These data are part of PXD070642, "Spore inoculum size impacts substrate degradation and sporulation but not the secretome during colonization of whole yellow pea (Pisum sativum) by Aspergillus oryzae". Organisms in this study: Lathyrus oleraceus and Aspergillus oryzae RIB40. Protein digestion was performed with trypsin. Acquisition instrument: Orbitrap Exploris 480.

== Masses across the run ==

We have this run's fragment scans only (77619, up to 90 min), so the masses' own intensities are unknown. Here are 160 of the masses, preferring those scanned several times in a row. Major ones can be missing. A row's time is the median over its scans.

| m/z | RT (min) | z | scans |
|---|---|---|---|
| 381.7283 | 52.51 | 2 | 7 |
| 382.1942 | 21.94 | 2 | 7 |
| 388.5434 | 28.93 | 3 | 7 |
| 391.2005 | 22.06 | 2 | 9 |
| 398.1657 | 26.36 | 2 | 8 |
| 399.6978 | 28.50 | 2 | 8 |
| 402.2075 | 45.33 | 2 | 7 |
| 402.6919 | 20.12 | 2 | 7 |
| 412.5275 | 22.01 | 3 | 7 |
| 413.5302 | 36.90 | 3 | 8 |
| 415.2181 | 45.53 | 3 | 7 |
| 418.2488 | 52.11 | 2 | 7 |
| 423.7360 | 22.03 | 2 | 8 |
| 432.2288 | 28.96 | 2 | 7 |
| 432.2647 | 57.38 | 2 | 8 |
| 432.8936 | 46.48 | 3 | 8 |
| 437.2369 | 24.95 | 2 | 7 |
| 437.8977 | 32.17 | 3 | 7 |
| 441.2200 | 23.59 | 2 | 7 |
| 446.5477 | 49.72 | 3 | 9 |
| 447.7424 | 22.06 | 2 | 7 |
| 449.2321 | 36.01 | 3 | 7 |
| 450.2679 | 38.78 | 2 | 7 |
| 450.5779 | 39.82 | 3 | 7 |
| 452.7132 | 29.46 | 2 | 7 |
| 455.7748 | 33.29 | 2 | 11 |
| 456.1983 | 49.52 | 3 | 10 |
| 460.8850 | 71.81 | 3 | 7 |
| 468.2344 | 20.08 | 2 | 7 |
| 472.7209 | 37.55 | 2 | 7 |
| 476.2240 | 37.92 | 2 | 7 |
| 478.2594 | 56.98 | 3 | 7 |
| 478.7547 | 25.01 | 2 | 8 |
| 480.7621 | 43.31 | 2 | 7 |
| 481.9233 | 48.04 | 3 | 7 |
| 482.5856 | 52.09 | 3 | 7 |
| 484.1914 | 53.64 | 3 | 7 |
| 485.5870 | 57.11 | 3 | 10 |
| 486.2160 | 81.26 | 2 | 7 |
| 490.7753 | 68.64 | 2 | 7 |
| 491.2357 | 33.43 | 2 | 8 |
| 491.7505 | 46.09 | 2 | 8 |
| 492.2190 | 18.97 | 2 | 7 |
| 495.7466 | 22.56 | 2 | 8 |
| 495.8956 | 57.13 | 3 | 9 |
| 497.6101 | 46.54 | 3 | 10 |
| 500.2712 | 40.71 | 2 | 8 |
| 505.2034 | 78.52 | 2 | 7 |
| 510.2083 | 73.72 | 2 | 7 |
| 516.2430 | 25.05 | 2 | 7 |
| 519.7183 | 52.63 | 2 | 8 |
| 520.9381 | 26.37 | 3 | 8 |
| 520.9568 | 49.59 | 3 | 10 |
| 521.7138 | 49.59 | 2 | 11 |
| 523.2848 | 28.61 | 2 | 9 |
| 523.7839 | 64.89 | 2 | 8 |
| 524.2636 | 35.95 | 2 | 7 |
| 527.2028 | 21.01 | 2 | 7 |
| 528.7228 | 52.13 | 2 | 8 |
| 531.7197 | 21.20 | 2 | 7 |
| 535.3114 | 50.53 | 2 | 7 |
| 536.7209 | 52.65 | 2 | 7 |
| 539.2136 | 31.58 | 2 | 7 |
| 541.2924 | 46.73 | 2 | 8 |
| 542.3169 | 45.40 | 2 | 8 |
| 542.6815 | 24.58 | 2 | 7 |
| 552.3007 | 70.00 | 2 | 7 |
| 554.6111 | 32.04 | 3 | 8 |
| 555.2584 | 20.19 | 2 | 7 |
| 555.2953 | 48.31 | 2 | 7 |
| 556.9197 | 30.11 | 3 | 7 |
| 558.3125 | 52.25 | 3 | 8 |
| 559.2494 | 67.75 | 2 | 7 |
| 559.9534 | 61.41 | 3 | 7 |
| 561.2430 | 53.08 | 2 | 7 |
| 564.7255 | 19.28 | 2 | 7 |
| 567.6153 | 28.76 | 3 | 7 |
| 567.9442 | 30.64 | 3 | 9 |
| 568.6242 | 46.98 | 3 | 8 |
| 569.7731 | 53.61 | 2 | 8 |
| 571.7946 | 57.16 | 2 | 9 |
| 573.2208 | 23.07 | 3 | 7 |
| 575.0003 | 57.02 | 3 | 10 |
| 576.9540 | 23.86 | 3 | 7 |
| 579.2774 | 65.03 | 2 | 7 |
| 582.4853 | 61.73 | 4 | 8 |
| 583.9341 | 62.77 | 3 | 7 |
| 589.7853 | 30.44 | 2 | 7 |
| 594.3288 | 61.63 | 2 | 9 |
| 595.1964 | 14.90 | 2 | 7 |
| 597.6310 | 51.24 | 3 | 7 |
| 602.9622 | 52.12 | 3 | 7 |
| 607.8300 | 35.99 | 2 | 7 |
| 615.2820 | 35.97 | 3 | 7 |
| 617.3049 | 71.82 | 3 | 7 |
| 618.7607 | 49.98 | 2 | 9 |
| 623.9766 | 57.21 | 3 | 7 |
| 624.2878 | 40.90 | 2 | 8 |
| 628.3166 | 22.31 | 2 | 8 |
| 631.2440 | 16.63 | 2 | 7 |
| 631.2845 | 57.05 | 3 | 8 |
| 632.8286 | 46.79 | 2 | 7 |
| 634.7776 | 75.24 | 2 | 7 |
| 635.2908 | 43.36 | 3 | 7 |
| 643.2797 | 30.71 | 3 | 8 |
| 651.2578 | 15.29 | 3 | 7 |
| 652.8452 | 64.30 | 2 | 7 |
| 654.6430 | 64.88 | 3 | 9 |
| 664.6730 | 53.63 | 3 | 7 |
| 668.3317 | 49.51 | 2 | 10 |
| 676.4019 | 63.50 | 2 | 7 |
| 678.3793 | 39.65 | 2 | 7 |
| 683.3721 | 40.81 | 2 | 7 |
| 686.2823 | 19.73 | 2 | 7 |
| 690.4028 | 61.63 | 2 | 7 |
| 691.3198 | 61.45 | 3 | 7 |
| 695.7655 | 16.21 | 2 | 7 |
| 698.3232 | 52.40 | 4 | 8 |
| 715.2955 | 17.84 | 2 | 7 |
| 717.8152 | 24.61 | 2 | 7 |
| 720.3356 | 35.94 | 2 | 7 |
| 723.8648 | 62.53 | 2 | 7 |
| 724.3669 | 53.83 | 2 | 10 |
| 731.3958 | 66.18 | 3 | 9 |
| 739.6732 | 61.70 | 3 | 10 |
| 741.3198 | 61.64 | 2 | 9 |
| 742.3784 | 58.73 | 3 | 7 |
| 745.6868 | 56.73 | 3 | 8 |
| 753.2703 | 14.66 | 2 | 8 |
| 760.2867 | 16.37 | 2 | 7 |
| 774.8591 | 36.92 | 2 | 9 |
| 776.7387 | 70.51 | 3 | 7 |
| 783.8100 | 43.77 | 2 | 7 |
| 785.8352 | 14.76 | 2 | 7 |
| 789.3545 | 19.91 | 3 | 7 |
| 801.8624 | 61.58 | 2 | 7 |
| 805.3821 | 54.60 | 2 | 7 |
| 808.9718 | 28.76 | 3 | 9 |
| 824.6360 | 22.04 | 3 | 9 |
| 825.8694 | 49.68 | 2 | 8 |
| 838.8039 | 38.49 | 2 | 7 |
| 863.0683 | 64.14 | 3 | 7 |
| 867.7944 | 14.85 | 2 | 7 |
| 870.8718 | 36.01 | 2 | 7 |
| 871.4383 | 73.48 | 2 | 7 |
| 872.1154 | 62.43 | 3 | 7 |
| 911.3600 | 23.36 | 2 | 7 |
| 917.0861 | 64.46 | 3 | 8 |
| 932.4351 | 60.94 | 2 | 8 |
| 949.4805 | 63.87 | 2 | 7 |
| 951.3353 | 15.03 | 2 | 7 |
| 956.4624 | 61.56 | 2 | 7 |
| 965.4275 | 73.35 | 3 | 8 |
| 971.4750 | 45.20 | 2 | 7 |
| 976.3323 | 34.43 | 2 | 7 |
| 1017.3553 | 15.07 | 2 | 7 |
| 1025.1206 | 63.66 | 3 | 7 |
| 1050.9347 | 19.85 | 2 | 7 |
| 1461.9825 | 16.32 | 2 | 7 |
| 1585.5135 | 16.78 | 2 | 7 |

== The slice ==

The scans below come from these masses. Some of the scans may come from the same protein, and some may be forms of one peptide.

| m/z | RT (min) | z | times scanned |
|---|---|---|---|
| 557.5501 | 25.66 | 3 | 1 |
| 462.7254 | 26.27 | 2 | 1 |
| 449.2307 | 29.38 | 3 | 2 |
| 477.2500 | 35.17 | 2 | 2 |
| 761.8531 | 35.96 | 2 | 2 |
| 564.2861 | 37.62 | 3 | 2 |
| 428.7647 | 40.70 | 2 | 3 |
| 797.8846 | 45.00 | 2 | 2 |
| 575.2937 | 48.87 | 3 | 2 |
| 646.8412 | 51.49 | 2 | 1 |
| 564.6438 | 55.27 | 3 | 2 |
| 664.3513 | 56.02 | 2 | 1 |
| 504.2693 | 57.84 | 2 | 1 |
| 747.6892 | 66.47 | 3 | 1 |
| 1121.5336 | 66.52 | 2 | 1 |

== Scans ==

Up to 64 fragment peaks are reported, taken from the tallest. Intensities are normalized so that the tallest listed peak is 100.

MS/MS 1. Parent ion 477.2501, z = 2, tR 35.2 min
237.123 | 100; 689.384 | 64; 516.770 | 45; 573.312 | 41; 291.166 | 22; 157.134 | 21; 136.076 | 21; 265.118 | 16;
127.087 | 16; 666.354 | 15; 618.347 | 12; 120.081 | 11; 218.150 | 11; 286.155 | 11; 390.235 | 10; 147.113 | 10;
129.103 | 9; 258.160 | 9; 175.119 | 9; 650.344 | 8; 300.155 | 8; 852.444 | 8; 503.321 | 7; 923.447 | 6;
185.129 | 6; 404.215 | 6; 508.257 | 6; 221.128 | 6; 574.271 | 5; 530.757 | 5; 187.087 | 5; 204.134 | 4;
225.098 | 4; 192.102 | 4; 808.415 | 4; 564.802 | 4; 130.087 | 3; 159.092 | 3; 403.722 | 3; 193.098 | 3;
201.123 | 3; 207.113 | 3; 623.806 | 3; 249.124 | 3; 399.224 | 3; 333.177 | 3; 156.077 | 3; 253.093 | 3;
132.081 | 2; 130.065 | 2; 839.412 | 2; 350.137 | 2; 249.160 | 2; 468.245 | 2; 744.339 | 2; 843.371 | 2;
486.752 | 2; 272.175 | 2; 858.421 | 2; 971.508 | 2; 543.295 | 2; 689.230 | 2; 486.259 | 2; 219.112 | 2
Explained peaks: {"y(1)+": 147.11, "y(2)+": 204.13, "y(3)+": 291.17, "y(4)+": 390.24, "y(5)+": 503.32, "y(6)+": 618.35, "y(7)+": 689.38, "y(8)+": 852.44, "b(2)+": 265.12, "y(1)-H2O+": 129.10, "y(1)-NH3+": 130.09, "a(2)+": 237.12, "precursor-H2O++": 468.25, "int ADI": 300.16, "int YAD": 350.14, "int ADIV": 399.22, "Imm-Y": 136.08}
Likeliest peptide: TYADIVSGK [99%]
Further peaks fit a co-eluting peptide: ALVSHDGTFVADAK (3+, m/z 477.58): b(2)+ 185.13, y(2)+ 218.15, y(3)+ 333.18, y(4)+ 404.22, y(8)+ 808.42, y(9)+ 923.45

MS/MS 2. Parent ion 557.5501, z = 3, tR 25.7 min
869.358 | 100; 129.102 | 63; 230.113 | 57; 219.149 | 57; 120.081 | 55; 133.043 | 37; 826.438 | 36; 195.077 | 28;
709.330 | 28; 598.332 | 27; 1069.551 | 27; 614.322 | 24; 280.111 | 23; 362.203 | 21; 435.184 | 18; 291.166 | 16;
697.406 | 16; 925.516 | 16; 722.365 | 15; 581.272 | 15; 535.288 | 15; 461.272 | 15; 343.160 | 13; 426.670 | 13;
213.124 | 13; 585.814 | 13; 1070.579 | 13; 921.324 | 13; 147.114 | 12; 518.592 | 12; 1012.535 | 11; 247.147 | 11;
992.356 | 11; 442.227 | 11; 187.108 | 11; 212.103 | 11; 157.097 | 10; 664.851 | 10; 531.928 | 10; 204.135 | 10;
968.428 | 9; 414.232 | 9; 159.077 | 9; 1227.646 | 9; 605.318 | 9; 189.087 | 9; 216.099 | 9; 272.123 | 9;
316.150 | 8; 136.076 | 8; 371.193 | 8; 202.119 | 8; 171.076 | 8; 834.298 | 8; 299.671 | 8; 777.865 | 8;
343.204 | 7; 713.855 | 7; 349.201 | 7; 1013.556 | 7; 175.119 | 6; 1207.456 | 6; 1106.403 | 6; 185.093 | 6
Explained peaks: {"y(1)+": 147.11, "y(6)+": 834.30, "y(7)+": 921.32, "y(8)+": 992.36, "y(9)+": 1106.40, "y(10)+": 1207.46, "b(2)+": 157.10, "a(2)+": 129.10, "Imm-F": 120.08, "Imm-C(cam)": 133.04}
Likeliest peptide: GVC[+57.0215]FTNASC[+57.0215]DDHC[+57.0215]K [99%]
Further peaks fit a co-eluting peptide: TQNTGTGSVEVHVASGK (3+, m/z 557.95): y(2)+ 204.14, b(2)+ 230.11, y(3)+ 291.17, y(4)+ 362.20, y(5)+ 461.27, y(6)+ 598.33, y(7)+ 697.41, y(9)+ 925.52, y(13)+ 1227.65

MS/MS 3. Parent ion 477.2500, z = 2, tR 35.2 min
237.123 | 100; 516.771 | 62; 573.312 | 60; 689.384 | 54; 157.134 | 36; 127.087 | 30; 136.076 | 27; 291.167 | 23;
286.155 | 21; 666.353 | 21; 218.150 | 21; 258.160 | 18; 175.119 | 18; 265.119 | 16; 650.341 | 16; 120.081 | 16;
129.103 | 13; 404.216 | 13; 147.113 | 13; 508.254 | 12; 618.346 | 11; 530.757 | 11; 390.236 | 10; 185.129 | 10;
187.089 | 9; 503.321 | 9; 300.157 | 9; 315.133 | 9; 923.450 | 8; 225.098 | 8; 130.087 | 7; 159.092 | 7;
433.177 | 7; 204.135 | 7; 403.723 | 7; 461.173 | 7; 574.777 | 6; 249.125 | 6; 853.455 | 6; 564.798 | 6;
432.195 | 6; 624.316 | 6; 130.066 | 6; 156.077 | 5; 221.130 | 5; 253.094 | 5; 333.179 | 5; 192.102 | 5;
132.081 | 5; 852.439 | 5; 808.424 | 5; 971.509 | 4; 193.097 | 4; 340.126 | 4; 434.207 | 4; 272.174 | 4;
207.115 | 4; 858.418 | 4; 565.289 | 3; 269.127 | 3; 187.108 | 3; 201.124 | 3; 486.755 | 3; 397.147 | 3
The same precursor as scan 1 and at about the same time. Recurring here: that scan's y(1)+, y(2)+, y(3)+, y(4)+, y(5)+, y(6)+, y(7)+ and y(8)+.
Explained peaks: {"y(1)+": 147.11, "y(2)+": 204.14, "y(3)+": 291.17, "y(4)+": 390.24, "y(5)+": 503.32, "y(6)+": 618.35, "y(7)+": 689.38, "y(8)+": 852.44, "b(2)+": 265.12, "y(1)-H2O+": 129.10, "y(1)-NH3+": 130.09, "y(2)-NH3+": 187.11, "b(4)-H2O+": 433.18, "a(2)+": 237.12, "int ADI": 300.16, "Imm-Y": 136.08}
Likeliest peptide: TYADIVSGK [99%]
Further peaks fit a co-eluting peptide: ALVSHDGTFVADAK (3+, m/z 477.58): b(2)+ 185.13, y(2)+ 218.15, y(3)+ 333.18, y(4)+ 404.22, y(8)+ 808.42, y(9)+ 923.45

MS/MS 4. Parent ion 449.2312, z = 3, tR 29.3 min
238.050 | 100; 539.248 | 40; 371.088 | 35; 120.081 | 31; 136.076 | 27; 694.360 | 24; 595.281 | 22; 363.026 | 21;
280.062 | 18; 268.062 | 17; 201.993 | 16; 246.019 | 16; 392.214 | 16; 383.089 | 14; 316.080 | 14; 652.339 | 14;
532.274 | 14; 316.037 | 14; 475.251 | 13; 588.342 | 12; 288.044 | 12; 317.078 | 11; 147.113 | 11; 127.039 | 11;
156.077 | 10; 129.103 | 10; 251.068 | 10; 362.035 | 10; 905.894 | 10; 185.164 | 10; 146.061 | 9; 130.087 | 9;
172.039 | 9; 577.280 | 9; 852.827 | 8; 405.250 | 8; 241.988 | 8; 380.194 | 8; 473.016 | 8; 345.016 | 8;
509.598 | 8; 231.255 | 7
Explained peaks: {"y(1)+": 147.11, "y(4)+": 392.21, "y(5)+": 539.25, "y(6)+": 652.34, "b(3)+": 380.19, "b(5)+": 595.28, "b(6)+": 694.36, "y(1)-H2O+": 129.10, "y(1)-NH3+": 130.09, "y(5)-CH4SO+": 475.25, "b(5)-H2O+": 577.28}
Likeliest peptide: EHITNVIM[+15.9949]SSAK [99%]

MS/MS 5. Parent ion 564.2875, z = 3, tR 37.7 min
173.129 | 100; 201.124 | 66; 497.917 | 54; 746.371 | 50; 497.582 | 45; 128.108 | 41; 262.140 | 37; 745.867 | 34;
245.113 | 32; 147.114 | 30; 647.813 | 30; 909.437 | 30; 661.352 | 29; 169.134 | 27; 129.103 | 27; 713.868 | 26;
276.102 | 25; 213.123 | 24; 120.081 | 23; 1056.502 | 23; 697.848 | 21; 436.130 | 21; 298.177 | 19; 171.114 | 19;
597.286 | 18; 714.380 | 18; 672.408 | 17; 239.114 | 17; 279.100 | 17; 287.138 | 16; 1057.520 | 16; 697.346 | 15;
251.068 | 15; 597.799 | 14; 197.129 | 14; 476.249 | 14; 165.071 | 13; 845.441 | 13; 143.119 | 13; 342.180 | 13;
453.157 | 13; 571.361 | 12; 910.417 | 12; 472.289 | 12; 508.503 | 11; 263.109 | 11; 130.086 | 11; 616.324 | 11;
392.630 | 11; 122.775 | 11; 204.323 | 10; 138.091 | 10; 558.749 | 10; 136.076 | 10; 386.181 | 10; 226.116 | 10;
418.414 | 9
Explained peaks: {"y(1)+": 147.11, "y(2)+": 262.14, "y(7)+": 661.35, "y(9)+": 909.44, "y(10)+": 1056.50, "y(11)++": 597.29, "y(12)++": 647.81, "y(13)++": 697.35, "y(14)++": 745.87, "y(14)+++": 497.58, "b(2)+": 201.12, "b(3)+": 298.18, "y(1)-H2O+": 129.10, "y(1)-NH3+": 130.09, "y(2)-NH3+": 245.11, "y(9)-CH4SO+": 845.44, "y(14)-CH4SO++": 713.87, "a(2)+": 173.13, "int GGAT": 287.14, "int THF": 386.18, "Imm-F": 120.08, "y(14)+++ isotope": 497.92, "y(13)++ isotope": 697.85, "y(14)++ isotope": 746.37}
Likeliest peptide: VTPVTHFTM[+15.9949]GGATIDK [99%]

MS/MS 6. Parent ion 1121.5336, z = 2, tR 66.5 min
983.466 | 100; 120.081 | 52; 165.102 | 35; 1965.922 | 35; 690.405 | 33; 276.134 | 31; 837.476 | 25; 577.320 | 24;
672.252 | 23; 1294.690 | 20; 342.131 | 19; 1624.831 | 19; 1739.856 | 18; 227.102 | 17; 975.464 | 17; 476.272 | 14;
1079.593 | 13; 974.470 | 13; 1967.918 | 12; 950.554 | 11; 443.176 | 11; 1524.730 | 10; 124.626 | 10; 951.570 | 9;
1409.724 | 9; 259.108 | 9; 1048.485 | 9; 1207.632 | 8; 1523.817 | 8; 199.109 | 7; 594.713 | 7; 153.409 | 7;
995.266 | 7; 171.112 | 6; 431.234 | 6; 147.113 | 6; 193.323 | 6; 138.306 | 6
Explained peaks: {"y(1)+": 147.11, "y(4)+": 476.27, "y(5)+": 577.32, "y(6)+": 690.41, "y(7)+": 837.48, "y(8)+": 950.55, "y(9)+": 1079.59, "y(11)+": 1294.69, "y(12)+": 1409.72, "y(14)+": 1624.83, "y(15)+": 1739.86, "y(17)+": 1965.92, "y(17)++": 983.47, "b(2)+": 276.13, "y(17)-H2O++": 974.47, "b(2)-NH3+": 259.11, "int PE-CO": 199.11, "int PE": 227.10, "int PED": 342.13, "int PEDT": 443.18, "int PEDTND": 672.25, "Imm-F": 120.08}
Likeliest peptide: FQPEDTNDSQELFLTDTIK isolated at M+1 [99%]

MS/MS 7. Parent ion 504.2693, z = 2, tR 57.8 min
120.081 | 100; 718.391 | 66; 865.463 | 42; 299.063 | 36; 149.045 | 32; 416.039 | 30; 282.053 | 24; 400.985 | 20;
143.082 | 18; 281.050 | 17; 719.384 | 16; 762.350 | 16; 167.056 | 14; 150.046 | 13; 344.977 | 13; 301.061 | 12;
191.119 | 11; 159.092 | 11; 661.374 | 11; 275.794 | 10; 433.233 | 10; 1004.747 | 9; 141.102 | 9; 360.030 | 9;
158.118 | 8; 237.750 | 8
Explained peaks: {"y(5)+": 661.37, "y(6)+": 718.39, "y(7)+": 865.46, "y(7)++": 433.23, "b(2)+": 143.08, "Imm-F": 120.08, "Imm-W": 159.09}
Likeliest peptide: AAFGNWTLK [65%]

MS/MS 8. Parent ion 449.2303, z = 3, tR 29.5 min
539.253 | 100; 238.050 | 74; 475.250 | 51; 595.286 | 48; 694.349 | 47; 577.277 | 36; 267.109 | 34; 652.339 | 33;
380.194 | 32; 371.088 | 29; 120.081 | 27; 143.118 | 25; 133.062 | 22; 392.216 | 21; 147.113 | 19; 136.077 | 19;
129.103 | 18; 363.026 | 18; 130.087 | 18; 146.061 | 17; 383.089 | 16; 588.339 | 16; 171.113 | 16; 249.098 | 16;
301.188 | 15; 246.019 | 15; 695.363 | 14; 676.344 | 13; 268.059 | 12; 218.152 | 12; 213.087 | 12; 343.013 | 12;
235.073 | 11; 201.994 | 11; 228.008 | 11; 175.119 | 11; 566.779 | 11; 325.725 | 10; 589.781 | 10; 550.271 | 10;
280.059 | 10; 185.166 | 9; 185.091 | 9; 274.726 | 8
Same precursor as scan 4 and at about the same time. The peaks in common include that scan's b(3)+, b(5)+, b(6)+, y(1)+, y(4)+, y(5)+ and y(6)+.
Explained peaks: {"y(1)+": 147.11, "y(2)+": 218.15, "y(4)+": 392.22, "y(5)+": 539.25, "y(6)+": 652.34, "b(2)+": 267.11, "b(3)+": 380.19, "b(5)+": 595.29, "b(6)+": 694.35, "y(1)-H2O+": 129.10, "y(1)-NH3+": 130.09, "y(5)-CH4SO+": 475.25, "y(6)-CH4SO+": 588.34, "b(2)-H2O+": 249.10, "b(5)-H2O+": 577.28, "b(6)-H2O+": 676.34, "int M[+15.9949]S": 235.07}
Likeliest peptide: EHITNVIM[+15.9949]SSAK [99%]

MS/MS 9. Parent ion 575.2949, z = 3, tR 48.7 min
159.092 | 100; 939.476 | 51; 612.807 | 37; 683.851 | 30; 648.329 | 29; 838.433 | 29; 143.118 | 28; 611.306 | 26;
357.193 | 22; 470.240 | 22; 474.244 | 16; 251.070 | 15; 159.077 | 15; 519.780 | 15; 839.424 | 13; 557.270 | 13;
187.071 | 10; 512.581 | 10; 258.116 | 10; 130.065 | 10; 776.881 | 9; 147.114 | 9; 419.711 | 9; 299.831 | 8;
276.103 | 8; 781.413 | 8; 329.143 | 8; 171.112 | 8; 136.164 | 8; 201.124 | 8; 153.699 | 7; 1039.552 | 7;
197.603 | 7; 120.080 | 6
Explained peaks: {"y(4)+": 474.24, "y(5)+": 611.31, "y(7)+": 781.41, "y(8)+": 838.43, "y(8)++": 419.71, "y(9)+": 939.48, "y(9)++": 470.24, "y(10)++": 519.78, "y(12)++": 612.81, "y(13)++": 648.33, "y(14)++": 683.85, "y(15)++": 776.88, "b(2)+": 171.11, "b(3)+": 357.19, "a(2)+": 143.12, "int TG": 159.08, "int GE": 187.07, "int VT": 201.12, "Imm-W": 159.09}
Likeliest peptide: GLWAAGEVTGGLHGQNR isolated at M+1 [99%]

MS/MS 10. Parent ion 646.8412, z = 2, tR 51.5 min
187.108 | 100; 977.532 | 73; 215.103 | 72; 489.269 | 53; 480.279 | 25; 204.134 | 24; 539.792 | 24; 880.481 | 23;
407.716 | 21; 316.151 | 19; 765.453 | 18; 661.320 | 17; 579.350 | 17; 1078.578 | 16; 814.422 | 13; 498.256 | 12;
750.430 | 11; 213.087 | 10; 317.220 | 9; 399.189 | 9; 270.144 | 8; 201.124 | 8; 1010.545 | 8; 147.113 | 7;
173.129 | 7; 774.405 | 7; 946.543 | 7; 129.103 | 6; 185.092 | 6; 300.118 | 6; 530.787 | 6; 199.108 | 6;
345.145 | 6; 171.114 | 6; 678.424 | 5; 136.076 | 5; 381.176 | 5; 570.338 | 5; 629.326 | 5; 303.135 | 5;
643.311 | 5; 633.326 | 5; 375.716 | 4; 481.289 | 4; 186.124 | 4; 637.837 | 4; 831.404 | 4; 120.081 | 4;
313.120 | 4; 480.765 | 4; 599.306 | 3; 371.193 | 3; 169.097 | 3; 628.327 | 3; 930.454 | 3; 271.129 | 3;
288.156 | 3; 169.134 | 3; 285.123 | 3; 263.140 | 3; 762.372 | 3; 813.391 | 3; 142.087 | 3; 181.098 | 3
Explained peaks: {"y(1)+": 147.11, "y(2)+": 204.13, "y(3)+": 317.22, "y(4)+": 480.28, "y(5)+": 579.35, "y(6)+": 678.42, "y(7)+": 765.45, "y(8)+": 880.48, "y(9)+": 977.53, "y(9)++": 489.27, "y(10)+": 1078.58, "y(10)++": 539.79, "b(2)+": 215.10, "b(3)+": 316.15, "y(1)-H2O+": 129.10, "y(2)-H2O+": 186.12, "y(10)-H2O++": 530.79, "a(2)+": 187.11, "a(3)+": 288.16, "precursor-H2O++": 637.84, "int IG": 171.11, "int VT-CO": 173.13, "int TP-H2O": 181.10, "int PD-CO": 185.09, "int TP": 199.11, "int VT": 201.12, "int PD": 213.09, "int VY": 263.14, "int PDS": 300.12, "int PDSV": 399.19, "int PDSVV": 498.26, "int PDSVVY": 661.32, "Imm-Y": 136.08}
Likeliest peptide: DVTPDSVVYIGK [99%]

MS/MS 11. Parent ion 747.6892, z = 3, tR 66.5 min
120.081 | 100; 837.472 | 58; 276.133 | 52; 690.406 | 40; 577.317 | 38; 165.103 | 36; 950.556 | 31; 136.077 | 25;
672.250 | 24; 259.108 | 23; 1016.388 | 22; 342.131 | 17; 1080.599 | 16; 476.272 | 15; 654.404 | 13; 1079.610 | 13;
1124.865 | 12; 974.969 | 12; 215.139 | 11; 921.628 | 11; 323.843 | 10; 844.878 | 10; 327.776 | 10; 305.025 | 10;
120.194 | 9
Explained peaks: {"y(4)+": 476.27, "y(5)+": 577.32, "y(6)+": 690.41, "y(7)+": 837.47, "y(8)+": 950.56, "y(9)+": 1079.61, "b(2)+": 276.13, "y(17)-NH3++": 974.97, "b(2)-NH3+": 259.11, "b(9)-H2O+": 1016.39, "int LT": 215.14, "int PED": 342.13, "int PEDTND": 672.25, "Imm-F": 120.08}
Likeliest peptide: FQPEDTNDSQELFLTDTIK [90%]

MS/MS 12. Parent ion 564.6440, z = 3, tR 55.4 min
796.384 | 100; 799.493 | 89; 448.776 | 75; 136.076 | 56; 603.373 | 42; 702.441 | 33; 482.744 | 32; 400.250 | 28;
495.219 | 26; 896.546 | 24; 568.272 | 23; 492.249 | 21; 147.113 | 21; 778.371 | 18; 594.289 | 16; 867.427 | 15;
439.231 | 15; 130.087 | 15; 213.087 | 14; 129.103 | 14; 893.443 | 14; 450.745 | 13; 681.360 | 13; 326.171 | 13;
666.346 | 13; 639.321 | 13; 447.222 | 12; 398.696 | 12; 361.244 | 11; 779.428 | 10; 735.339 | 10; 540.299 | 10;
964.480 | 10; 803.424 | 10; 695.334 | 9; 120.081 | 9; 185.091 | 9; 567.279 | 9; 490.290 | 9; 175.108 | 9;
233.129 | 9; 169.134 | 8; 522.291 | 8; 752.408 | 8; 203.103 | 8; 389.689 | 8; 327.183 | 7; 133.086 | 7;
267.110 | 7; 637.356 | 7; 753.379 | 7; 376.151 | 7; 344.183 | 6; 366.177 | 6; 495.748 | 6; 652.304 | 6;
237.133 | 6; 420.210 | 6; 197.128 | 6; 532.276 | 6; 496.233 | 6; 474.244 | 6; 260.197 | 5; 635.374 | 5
Explained peaks: {"y(1)+": 147.11, "y(2)+": 260.20, "y(3)+": 361.24, "y(4)+": 490.29, "y(5)+": 603.37, "y(6)+": 702.44, "y(7)+": 799.49, "y(7)++": 400.25, "y(8)+": 896.55, "y(8)++": 448.78, "b(2)+": 203.10, "b(4)+": 439.23, "b(5)+": 568.27, "b(6)+": 681.36, "b(7)+": 796.38, "b(7)++": 398.70, "b(8)+": 893.44, "b(8)++": 447.22, "b(9)++": 495.75, "b(12)++": 666.35, "y(1)-H2O+": 129.10, "y(1)-NH3+": 130.09, "y(4)-NH3++": 237.13, "b(2)-H2O+": 185.09, "b(7)-H2O+": 778.37, "b(7)-H2O++": 389.69, "a(2)+": 175.11, "int PV-CO": 169.13, "int PV": 197.13, "int DP": 213.09, "int HE": 267.11, "int LDP": 326.17, "int LET": 344.18, "int VHE": 366.18, "int HELD": 495.22, "int PVLET": 540.30, "int PPVLET": 637.36}
Likeliest peptide: TTVHELDPPVLETIK [99%]
Further peaks fit a co-eluting peptide: YPDLFPTM[+15.9949]K (2+, m/z 564.28): b(3)+ 376.15, y(4)+ 492.25, y(5)+ 639.32, y(7)+ 867.43, y(8)+ 964.48

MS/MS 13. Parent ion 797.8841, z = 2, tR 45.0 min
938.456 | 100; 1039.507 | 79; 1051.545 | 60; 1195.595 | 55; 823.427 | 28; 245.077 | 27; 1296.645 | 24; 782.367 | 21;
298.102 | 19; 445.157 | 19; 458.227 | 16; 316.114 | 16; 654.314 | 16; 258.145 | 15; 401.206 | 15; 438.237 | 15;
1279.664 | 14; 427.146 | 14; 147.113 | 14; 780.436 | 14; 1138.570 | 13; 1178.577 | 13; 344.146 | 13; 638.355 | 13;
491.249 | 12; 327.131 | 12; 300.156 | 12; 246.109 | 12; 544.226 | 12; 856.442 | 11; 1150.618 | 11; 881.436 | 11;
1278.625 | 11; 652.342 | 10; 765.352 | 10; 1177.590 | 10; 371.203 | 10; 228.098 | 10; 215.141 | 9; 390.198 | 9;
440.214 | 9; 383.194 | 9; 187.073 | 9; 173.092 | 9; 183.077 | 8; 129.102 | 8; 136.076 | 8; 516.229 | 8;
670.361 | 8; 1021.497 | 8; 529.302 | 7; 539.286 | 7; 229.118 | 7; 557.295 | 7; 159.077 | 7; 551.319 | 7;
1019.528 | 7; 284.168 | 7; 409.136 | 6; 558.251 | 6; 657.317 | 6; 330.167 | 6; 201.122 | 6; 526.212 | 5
Explained peaks: {"y(1)+": 147.11, "y(4)+": 390.20, "y(5)+": 491.25, "y(6)+": 654.31, "y(7)+": 782.37, "y(8)+": 881.44, "y(9)+": 938.46, "y(10)+": 1051.55, "y(11)+": 1150.62, "y(12)+": 1279.66, "b(3)+": 316.11, "b(4)+": 445.16, "b(5)+": 544.23, "b(6)+": 657.32, "y(1)-H2O+": 129.10, "y(2)-H2O+": 258.15, "y(7)-NH3+": 765.35, "b(2)-H2O+": 183.08, "b(3)-H2O+": 298.10, "b(4)-H2O+": 427.15, "b(5)-H2O+": 526.21, "a(2)+": 173.09, "a(5)+": 516.23, "int TG": 159.08, "int AD": 187.07, "int EV-CO": 201.12, "int EV": 229.12, "int DE": 245.08, "int DEV": 344.15, "Imm-Y": 136.08}
Likeliest peptide: EADEVLGVQYTGGEK [99%]

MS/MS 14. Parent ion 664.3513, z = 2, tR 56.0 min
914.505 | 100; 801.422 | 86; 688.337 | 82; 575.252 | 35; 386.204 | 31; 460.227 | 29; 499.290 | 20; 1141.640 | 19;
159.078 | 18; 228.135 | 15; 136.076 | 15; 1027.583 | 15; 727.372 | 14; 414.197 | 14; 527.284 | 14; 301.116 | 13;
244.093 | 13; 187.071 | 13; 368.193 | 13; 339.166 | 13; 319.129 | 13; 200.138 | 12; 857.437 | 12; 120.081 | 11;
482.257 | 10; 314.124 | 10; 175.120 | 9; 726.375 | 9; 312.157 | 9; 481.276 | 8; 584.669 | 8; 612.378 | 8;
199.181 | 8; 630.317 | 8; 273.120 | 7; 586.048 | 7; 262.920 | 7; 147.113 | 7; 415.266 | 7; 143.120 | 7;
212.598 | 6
Explained peaks: {"y(1)+": 175.12, "y(4)+": 460.23, "y(5)+": 575.25, "y(6)+": 688.34, "y(7)+": 801.42, "y(8)+": 914.51, "y(9)+": 1027.58, "y(11)+": 1141.64, "b(2)+": 187.07, "b(3)+": 244.09, "b(4)+": 301.12, "b(5)+": 414.20, "b(6)+": 527.28, "a(2)+": 159.08, "a(4)+": 273.12, "a(5)+": 386.20, "a(6)+": 499.29, "int GGI": 228.14}
Likeliest peptide: GEGGILLLDNGNR [99%]

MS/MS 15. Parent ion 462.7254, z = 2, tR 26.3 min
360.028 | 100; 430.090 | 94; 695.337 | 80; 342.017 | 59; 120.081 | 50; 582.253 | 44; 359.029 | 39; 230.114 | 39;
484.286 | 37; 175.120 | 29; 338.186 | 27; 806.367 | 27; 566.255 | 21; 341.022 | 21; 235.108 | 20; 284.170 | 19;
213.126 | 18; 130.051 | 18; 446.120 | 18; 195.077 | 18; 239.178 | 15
Explained peaks: {"y(1)+": 175.12, "y(2)+": 338.19, "y(4)+": 582.25, "y(5)+": 695.34, "b(2)+": 230.11, "y(6)-NH3+": 806.37}
Likeliest peptide: TQLDEYR [85%]

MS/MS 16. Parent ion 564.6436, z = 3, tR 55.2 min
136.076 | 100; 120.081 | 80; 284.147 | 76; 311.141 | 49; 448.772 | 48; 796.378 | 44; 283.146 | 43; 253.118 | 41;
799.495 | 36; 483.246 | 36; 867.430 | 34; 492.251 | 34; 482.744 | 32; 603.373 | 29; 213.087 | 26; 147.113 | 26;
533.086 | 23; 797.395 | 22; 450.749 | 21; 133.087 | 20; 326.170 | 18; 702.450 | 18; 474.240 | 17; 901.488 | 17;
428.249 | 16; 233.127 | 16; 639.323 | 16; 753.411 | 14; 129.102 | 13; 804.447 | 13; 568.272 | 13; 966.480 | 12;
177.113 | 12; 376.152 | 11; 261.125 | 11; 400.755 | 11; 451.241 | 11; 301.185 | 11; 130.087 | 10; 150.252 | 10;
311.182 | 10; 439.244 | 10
Same precursor as scan 12 and at about the same time. Recurring here: scan 12's b(5)+, b(7)+, y(1)+, y(5)+, y(6)+, y(7)+ and y(8)++.
Explained peaks: {"y(1)+": 147.11, "y(5)+": 603.37, "y(6)+": 702.45, "y(7)+": 799.50, "y(8)++": 448.77, "b(5)+": 568.27, "b(7)+": 796.38, "y(1)-H2O+": 129.10, "y(1)-NH3+": 130.09, "int LDP": 326.17}
Likeliest peptide: TTVHELDPPVLETIK [90%]
Further peaks fit a co-eluting peptide: YPDLFPTM[+15.9949]K (2+, m/z 564.28): b(2)+ 261.13, b(3)+ 376.15, y(4)+ 492.25, y(5)+ 639.32, y(7)+ 867.43

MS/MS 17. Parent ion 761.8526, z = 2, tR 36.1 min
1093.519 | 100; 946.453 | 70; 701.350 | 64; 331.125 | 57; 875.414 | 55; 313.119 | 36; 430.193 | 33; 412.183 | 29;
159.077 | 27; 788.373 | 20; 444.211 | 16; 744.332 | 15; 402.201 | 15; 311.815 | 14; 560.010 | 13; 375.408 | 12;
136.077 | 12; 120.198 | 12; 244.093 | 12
Explained peaks: {"y(6)+": 701.35, "y(7)+": 788.37, "y(8)+": 875.41, "y(9)+": 946.45, "y(10)+": 1093.52, "b(2)+": 159.08, "b(4)+": 331.13, "b(5)+": 430.19, "b(4)-H2O+": 313.12, "b(5)-H2O+": 412.18, "a(5)+": 402.20, "int AGD": 244.09}
Likeliest peptide: SAGDVFASSPAEEQK [99%]

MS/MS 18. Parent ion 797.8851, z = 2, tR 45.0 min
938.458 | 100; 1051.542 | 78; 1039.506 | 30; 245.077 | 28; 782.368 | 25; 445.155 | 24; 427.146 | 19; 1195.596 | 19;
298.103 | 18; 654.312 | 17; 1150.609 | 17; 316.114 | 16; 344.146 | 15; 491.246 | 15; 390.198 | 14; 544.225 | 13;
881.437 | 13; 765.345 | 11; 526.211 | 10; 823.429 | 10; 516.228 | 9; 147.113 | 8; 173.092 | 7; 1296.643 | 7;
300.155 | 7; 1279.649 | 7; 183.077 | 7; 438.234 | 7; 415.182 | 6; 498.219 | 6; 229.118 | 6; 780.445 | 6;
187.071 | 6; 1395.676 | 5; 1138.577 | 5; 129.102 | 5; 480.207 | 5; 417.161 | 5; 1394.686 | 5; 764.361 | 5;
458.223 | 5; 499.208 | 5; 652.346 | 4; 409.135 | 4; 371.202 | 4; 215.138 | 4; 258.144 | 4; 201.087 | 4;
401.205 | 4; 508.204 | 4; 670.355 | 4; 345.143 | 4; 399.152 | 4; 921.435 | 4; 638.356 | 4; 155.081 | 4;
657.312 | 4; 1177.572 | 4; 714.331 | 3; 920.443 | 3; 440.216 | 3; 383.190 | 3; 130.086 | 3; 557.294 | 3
Same precursor as scan 13 and at about the same time. Recurring here: scan 13's y(5)+, y(6)+, y(7)+, y(8)+, y(9)+, y(10)+, y(11)+ and y(12)+.
Explained peaks: {"y(1)+": 147.11, "y(4)+": 390.20, "y(5)+": 491.25, "y(6)+": 654.31, "y(7)+": 782.37, "y(8)+": 881.44, "y(9)+": 938.46, "y(10)+": 1051.54, "y(11)+": 1150.61, "y(12)+": 1279.65, "y(13)+": 1394.69, "b(2)+": 201.09, "b(3)+": 316.11, "b(4)+": 445.16, "b(5)+": 544.23, "b(6)+": 657.31, "b(7)+": 714.33, "y(1)-H2O+": 129.10, "y(1)-NH3+": 130.09, "y(2)-H2O+": 258.14, "y(7)-H2O+": 764.36, "y(7)-NH3+": 765.35, "y(9)-H2O+": 920.44, "y(9)-NH3+": 921.44, "b(2)-H2O+": 183.08, "b(3)-H2O+": 298.10, "b(4)-H2O+": 427.15, "b(5)-H2O+": 526.21, "a(2)+": 173.09, "a(4)+": 417.16, "a(5)+": 516.23, "int AD": 187.07, "int EV": 229.12, "int DE": 245.08, "int DEV": 344.15, "int TGGE": 345.14, "int ADEV": 415.18}
Likeliest peptide: EADEVLGVQYTGGEK [99%]

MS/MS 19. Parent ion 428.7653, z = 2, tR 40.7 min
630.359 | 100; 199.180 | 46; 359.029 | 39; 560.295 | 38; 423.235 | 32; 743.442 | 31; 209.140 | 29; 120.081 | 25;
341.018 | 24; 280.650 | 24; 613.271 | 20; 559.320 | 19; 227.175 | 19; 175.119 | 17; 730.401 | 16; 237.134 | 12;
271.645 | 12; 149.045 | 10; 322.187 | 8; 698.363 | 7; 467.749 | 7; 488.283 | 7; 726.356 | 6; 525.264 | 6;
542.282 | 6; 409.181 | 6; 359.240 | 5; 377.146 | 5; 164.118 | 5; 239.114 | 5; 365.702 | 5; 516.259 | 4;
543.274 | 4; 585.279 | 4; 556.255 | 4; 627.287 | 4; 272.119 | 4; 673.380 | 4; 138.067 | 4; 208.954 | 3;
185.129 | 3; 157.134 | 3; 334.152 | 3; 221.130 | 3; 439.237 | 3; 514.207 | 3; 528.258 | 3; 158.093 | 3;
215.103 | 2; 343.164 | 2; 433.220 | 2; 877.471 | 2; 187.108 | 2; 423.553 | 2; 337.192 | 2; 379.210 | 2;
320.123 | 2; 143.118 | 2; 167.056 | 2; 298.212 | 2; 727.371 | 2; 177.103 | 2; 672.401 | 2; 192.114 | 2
Explained peaks: {"y(1)+": 175.12, "y(3)+": 359.24, "y(4)+": 488.28, "y(5)+": 559.32, "y(6)+": 630.36, "y(7)+": 743.44, "b(2)+": 227.18, "b(3)+": 298.21, "y(1)-NH3+": 158.09, "a(2)+": 199.18, "int AAEA": 343.16}
Likeliest peptide: ILAAEALR [99%]
Further peaks fit a co-eluting peptide: HVDGFGIHTFR (3+, m/z 429.22): b(2)+ 237.13, y(2)+ 322.19, b(4)+ 409.18, y(3)+ 423.24, b(5)+ 556.26, y(4)+ 560.30, b(6)+ 613.27, y(5)+ 673.38, b(7)+ 726.36, y(6)+ 730.40, y(7)+ 877.47

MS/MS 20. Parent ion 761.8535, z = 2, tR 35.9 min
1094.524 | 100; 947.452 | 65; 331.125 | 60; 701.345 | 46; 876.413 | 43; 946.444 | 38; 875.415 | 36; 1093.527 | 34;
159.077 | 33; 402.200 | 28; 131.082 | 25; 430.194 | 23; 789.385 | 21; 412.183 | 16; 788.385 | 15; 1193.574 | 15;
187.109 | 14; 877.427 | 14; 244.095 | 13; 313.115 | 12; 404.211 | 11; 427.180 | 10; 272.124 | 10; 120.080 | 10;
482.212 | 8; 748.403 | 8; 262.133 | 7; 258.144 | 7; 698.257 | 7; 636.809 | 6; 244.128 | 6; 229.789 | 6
Same precursor as scan 17 and at about the same time. Shared peaks include scan 17's b(2)+, b(4)+, b(5)+, y(6)+, y(7)+, y(8)+, y(9)+ and y(10)+.
Explained peaks: {"y(3)+": 404.21, "y(6)+": 701.35, "y(7)+": 788.39, "y(8)+": 875.42, "y(9)+": 946.44, "y(10)+": 1093.53, "b(2)+": 159.08, "b(4)+": 331.13, "b(5)+": 430.19, "y(2)-NH3+": 258.14, "b(4)-H2O+": 313.12, "b(5)-H2O+": 412.18, "a(2)+": 131.08, "a(5)+": 402.20, "int AGD": 244.10, "int GDV": 272.12, "int PAEE": 427.18, "Imm-F": 120.08}
Likeliest peptide: SAGDVFASSPAEEQK [99%]

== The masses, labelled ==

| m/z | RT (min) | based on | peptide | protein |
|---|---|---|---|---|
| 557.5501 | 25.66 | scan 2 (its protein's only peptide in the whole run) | GVC[+57.0215]FTNASC[+57.0215]DDHC[+57.0215]K | PI39 (or a close relative) (rests on one peptide) |
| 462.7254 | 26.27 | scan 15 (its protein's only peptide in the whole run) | TQLDEYR | exgB (rests on one peptide) |
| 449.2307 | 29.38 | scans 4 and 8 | EHITNVIM[+15.9949]SSAK | Fumarate reductase (Q2UKF3) |
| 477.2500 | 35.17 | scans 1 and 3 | TYADIVSGK | Fumarate reductase (Q2UKF3) |
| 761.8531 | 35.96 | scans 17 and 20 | SAGDVFASSPAEEQK | Fumarate reductase (Q2UKF3) |
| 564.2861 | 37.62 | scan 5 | VTPVTHFTM[+15.9949]GGATIDK | Fumarate reductase (Q2UKF3) |
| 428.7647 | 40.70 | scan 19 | ILAAEALR | Fumarate reductase (Q2UKF3) |
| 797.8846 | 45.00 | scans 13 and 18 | EADEVLGVQYTGGEK | Fumarate reductase (Q2UKF3) |
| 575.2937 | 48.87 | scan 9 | GLWAAGEVTGGLHGQNR isolated at M+1 | Fumarate reductase (Q2UKF3) |
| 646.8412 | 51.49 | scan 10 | DVTPDSVVYIGK | Fumarate reductase (Q2UKF3) |
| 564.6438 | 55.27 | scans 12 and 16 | TTVHELDPPVLETIK | Fumarate reductase (Q2UKF3) |
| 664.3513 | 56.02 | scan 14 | GEGGILLLDNGNR | Fumarate reductase (Q2UKF3) |
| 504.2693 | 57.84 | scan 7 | AAFGNWTLK (uncertain) | Fumarate reductase (Q2UKF3), if the peptide is right |
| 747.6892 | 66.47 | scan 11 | FQPEDTNDSQELFLTDTIK | Fumarate reductase (Q2UKF3) |
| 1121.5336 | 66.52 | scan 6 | FQPEDTNDSQELFLTDTIK isolated at M+1 | Fumarate reductase (Q2UKF3) |

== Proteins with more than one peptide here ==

- Scans 1, 3, 4, 5, 6, 8, 9, 10, 11, 12, 13, 14, 16, 17, 18, 19 and 20: 11 peptides of Fumarate reductase (AO090003000831, Q2UKF3). These scans cover residues 91-124, 207-221, 307-327, 336-347, 386-409, 426-453 and 467-483 of its 513 residues. Scan 7 may belong here too.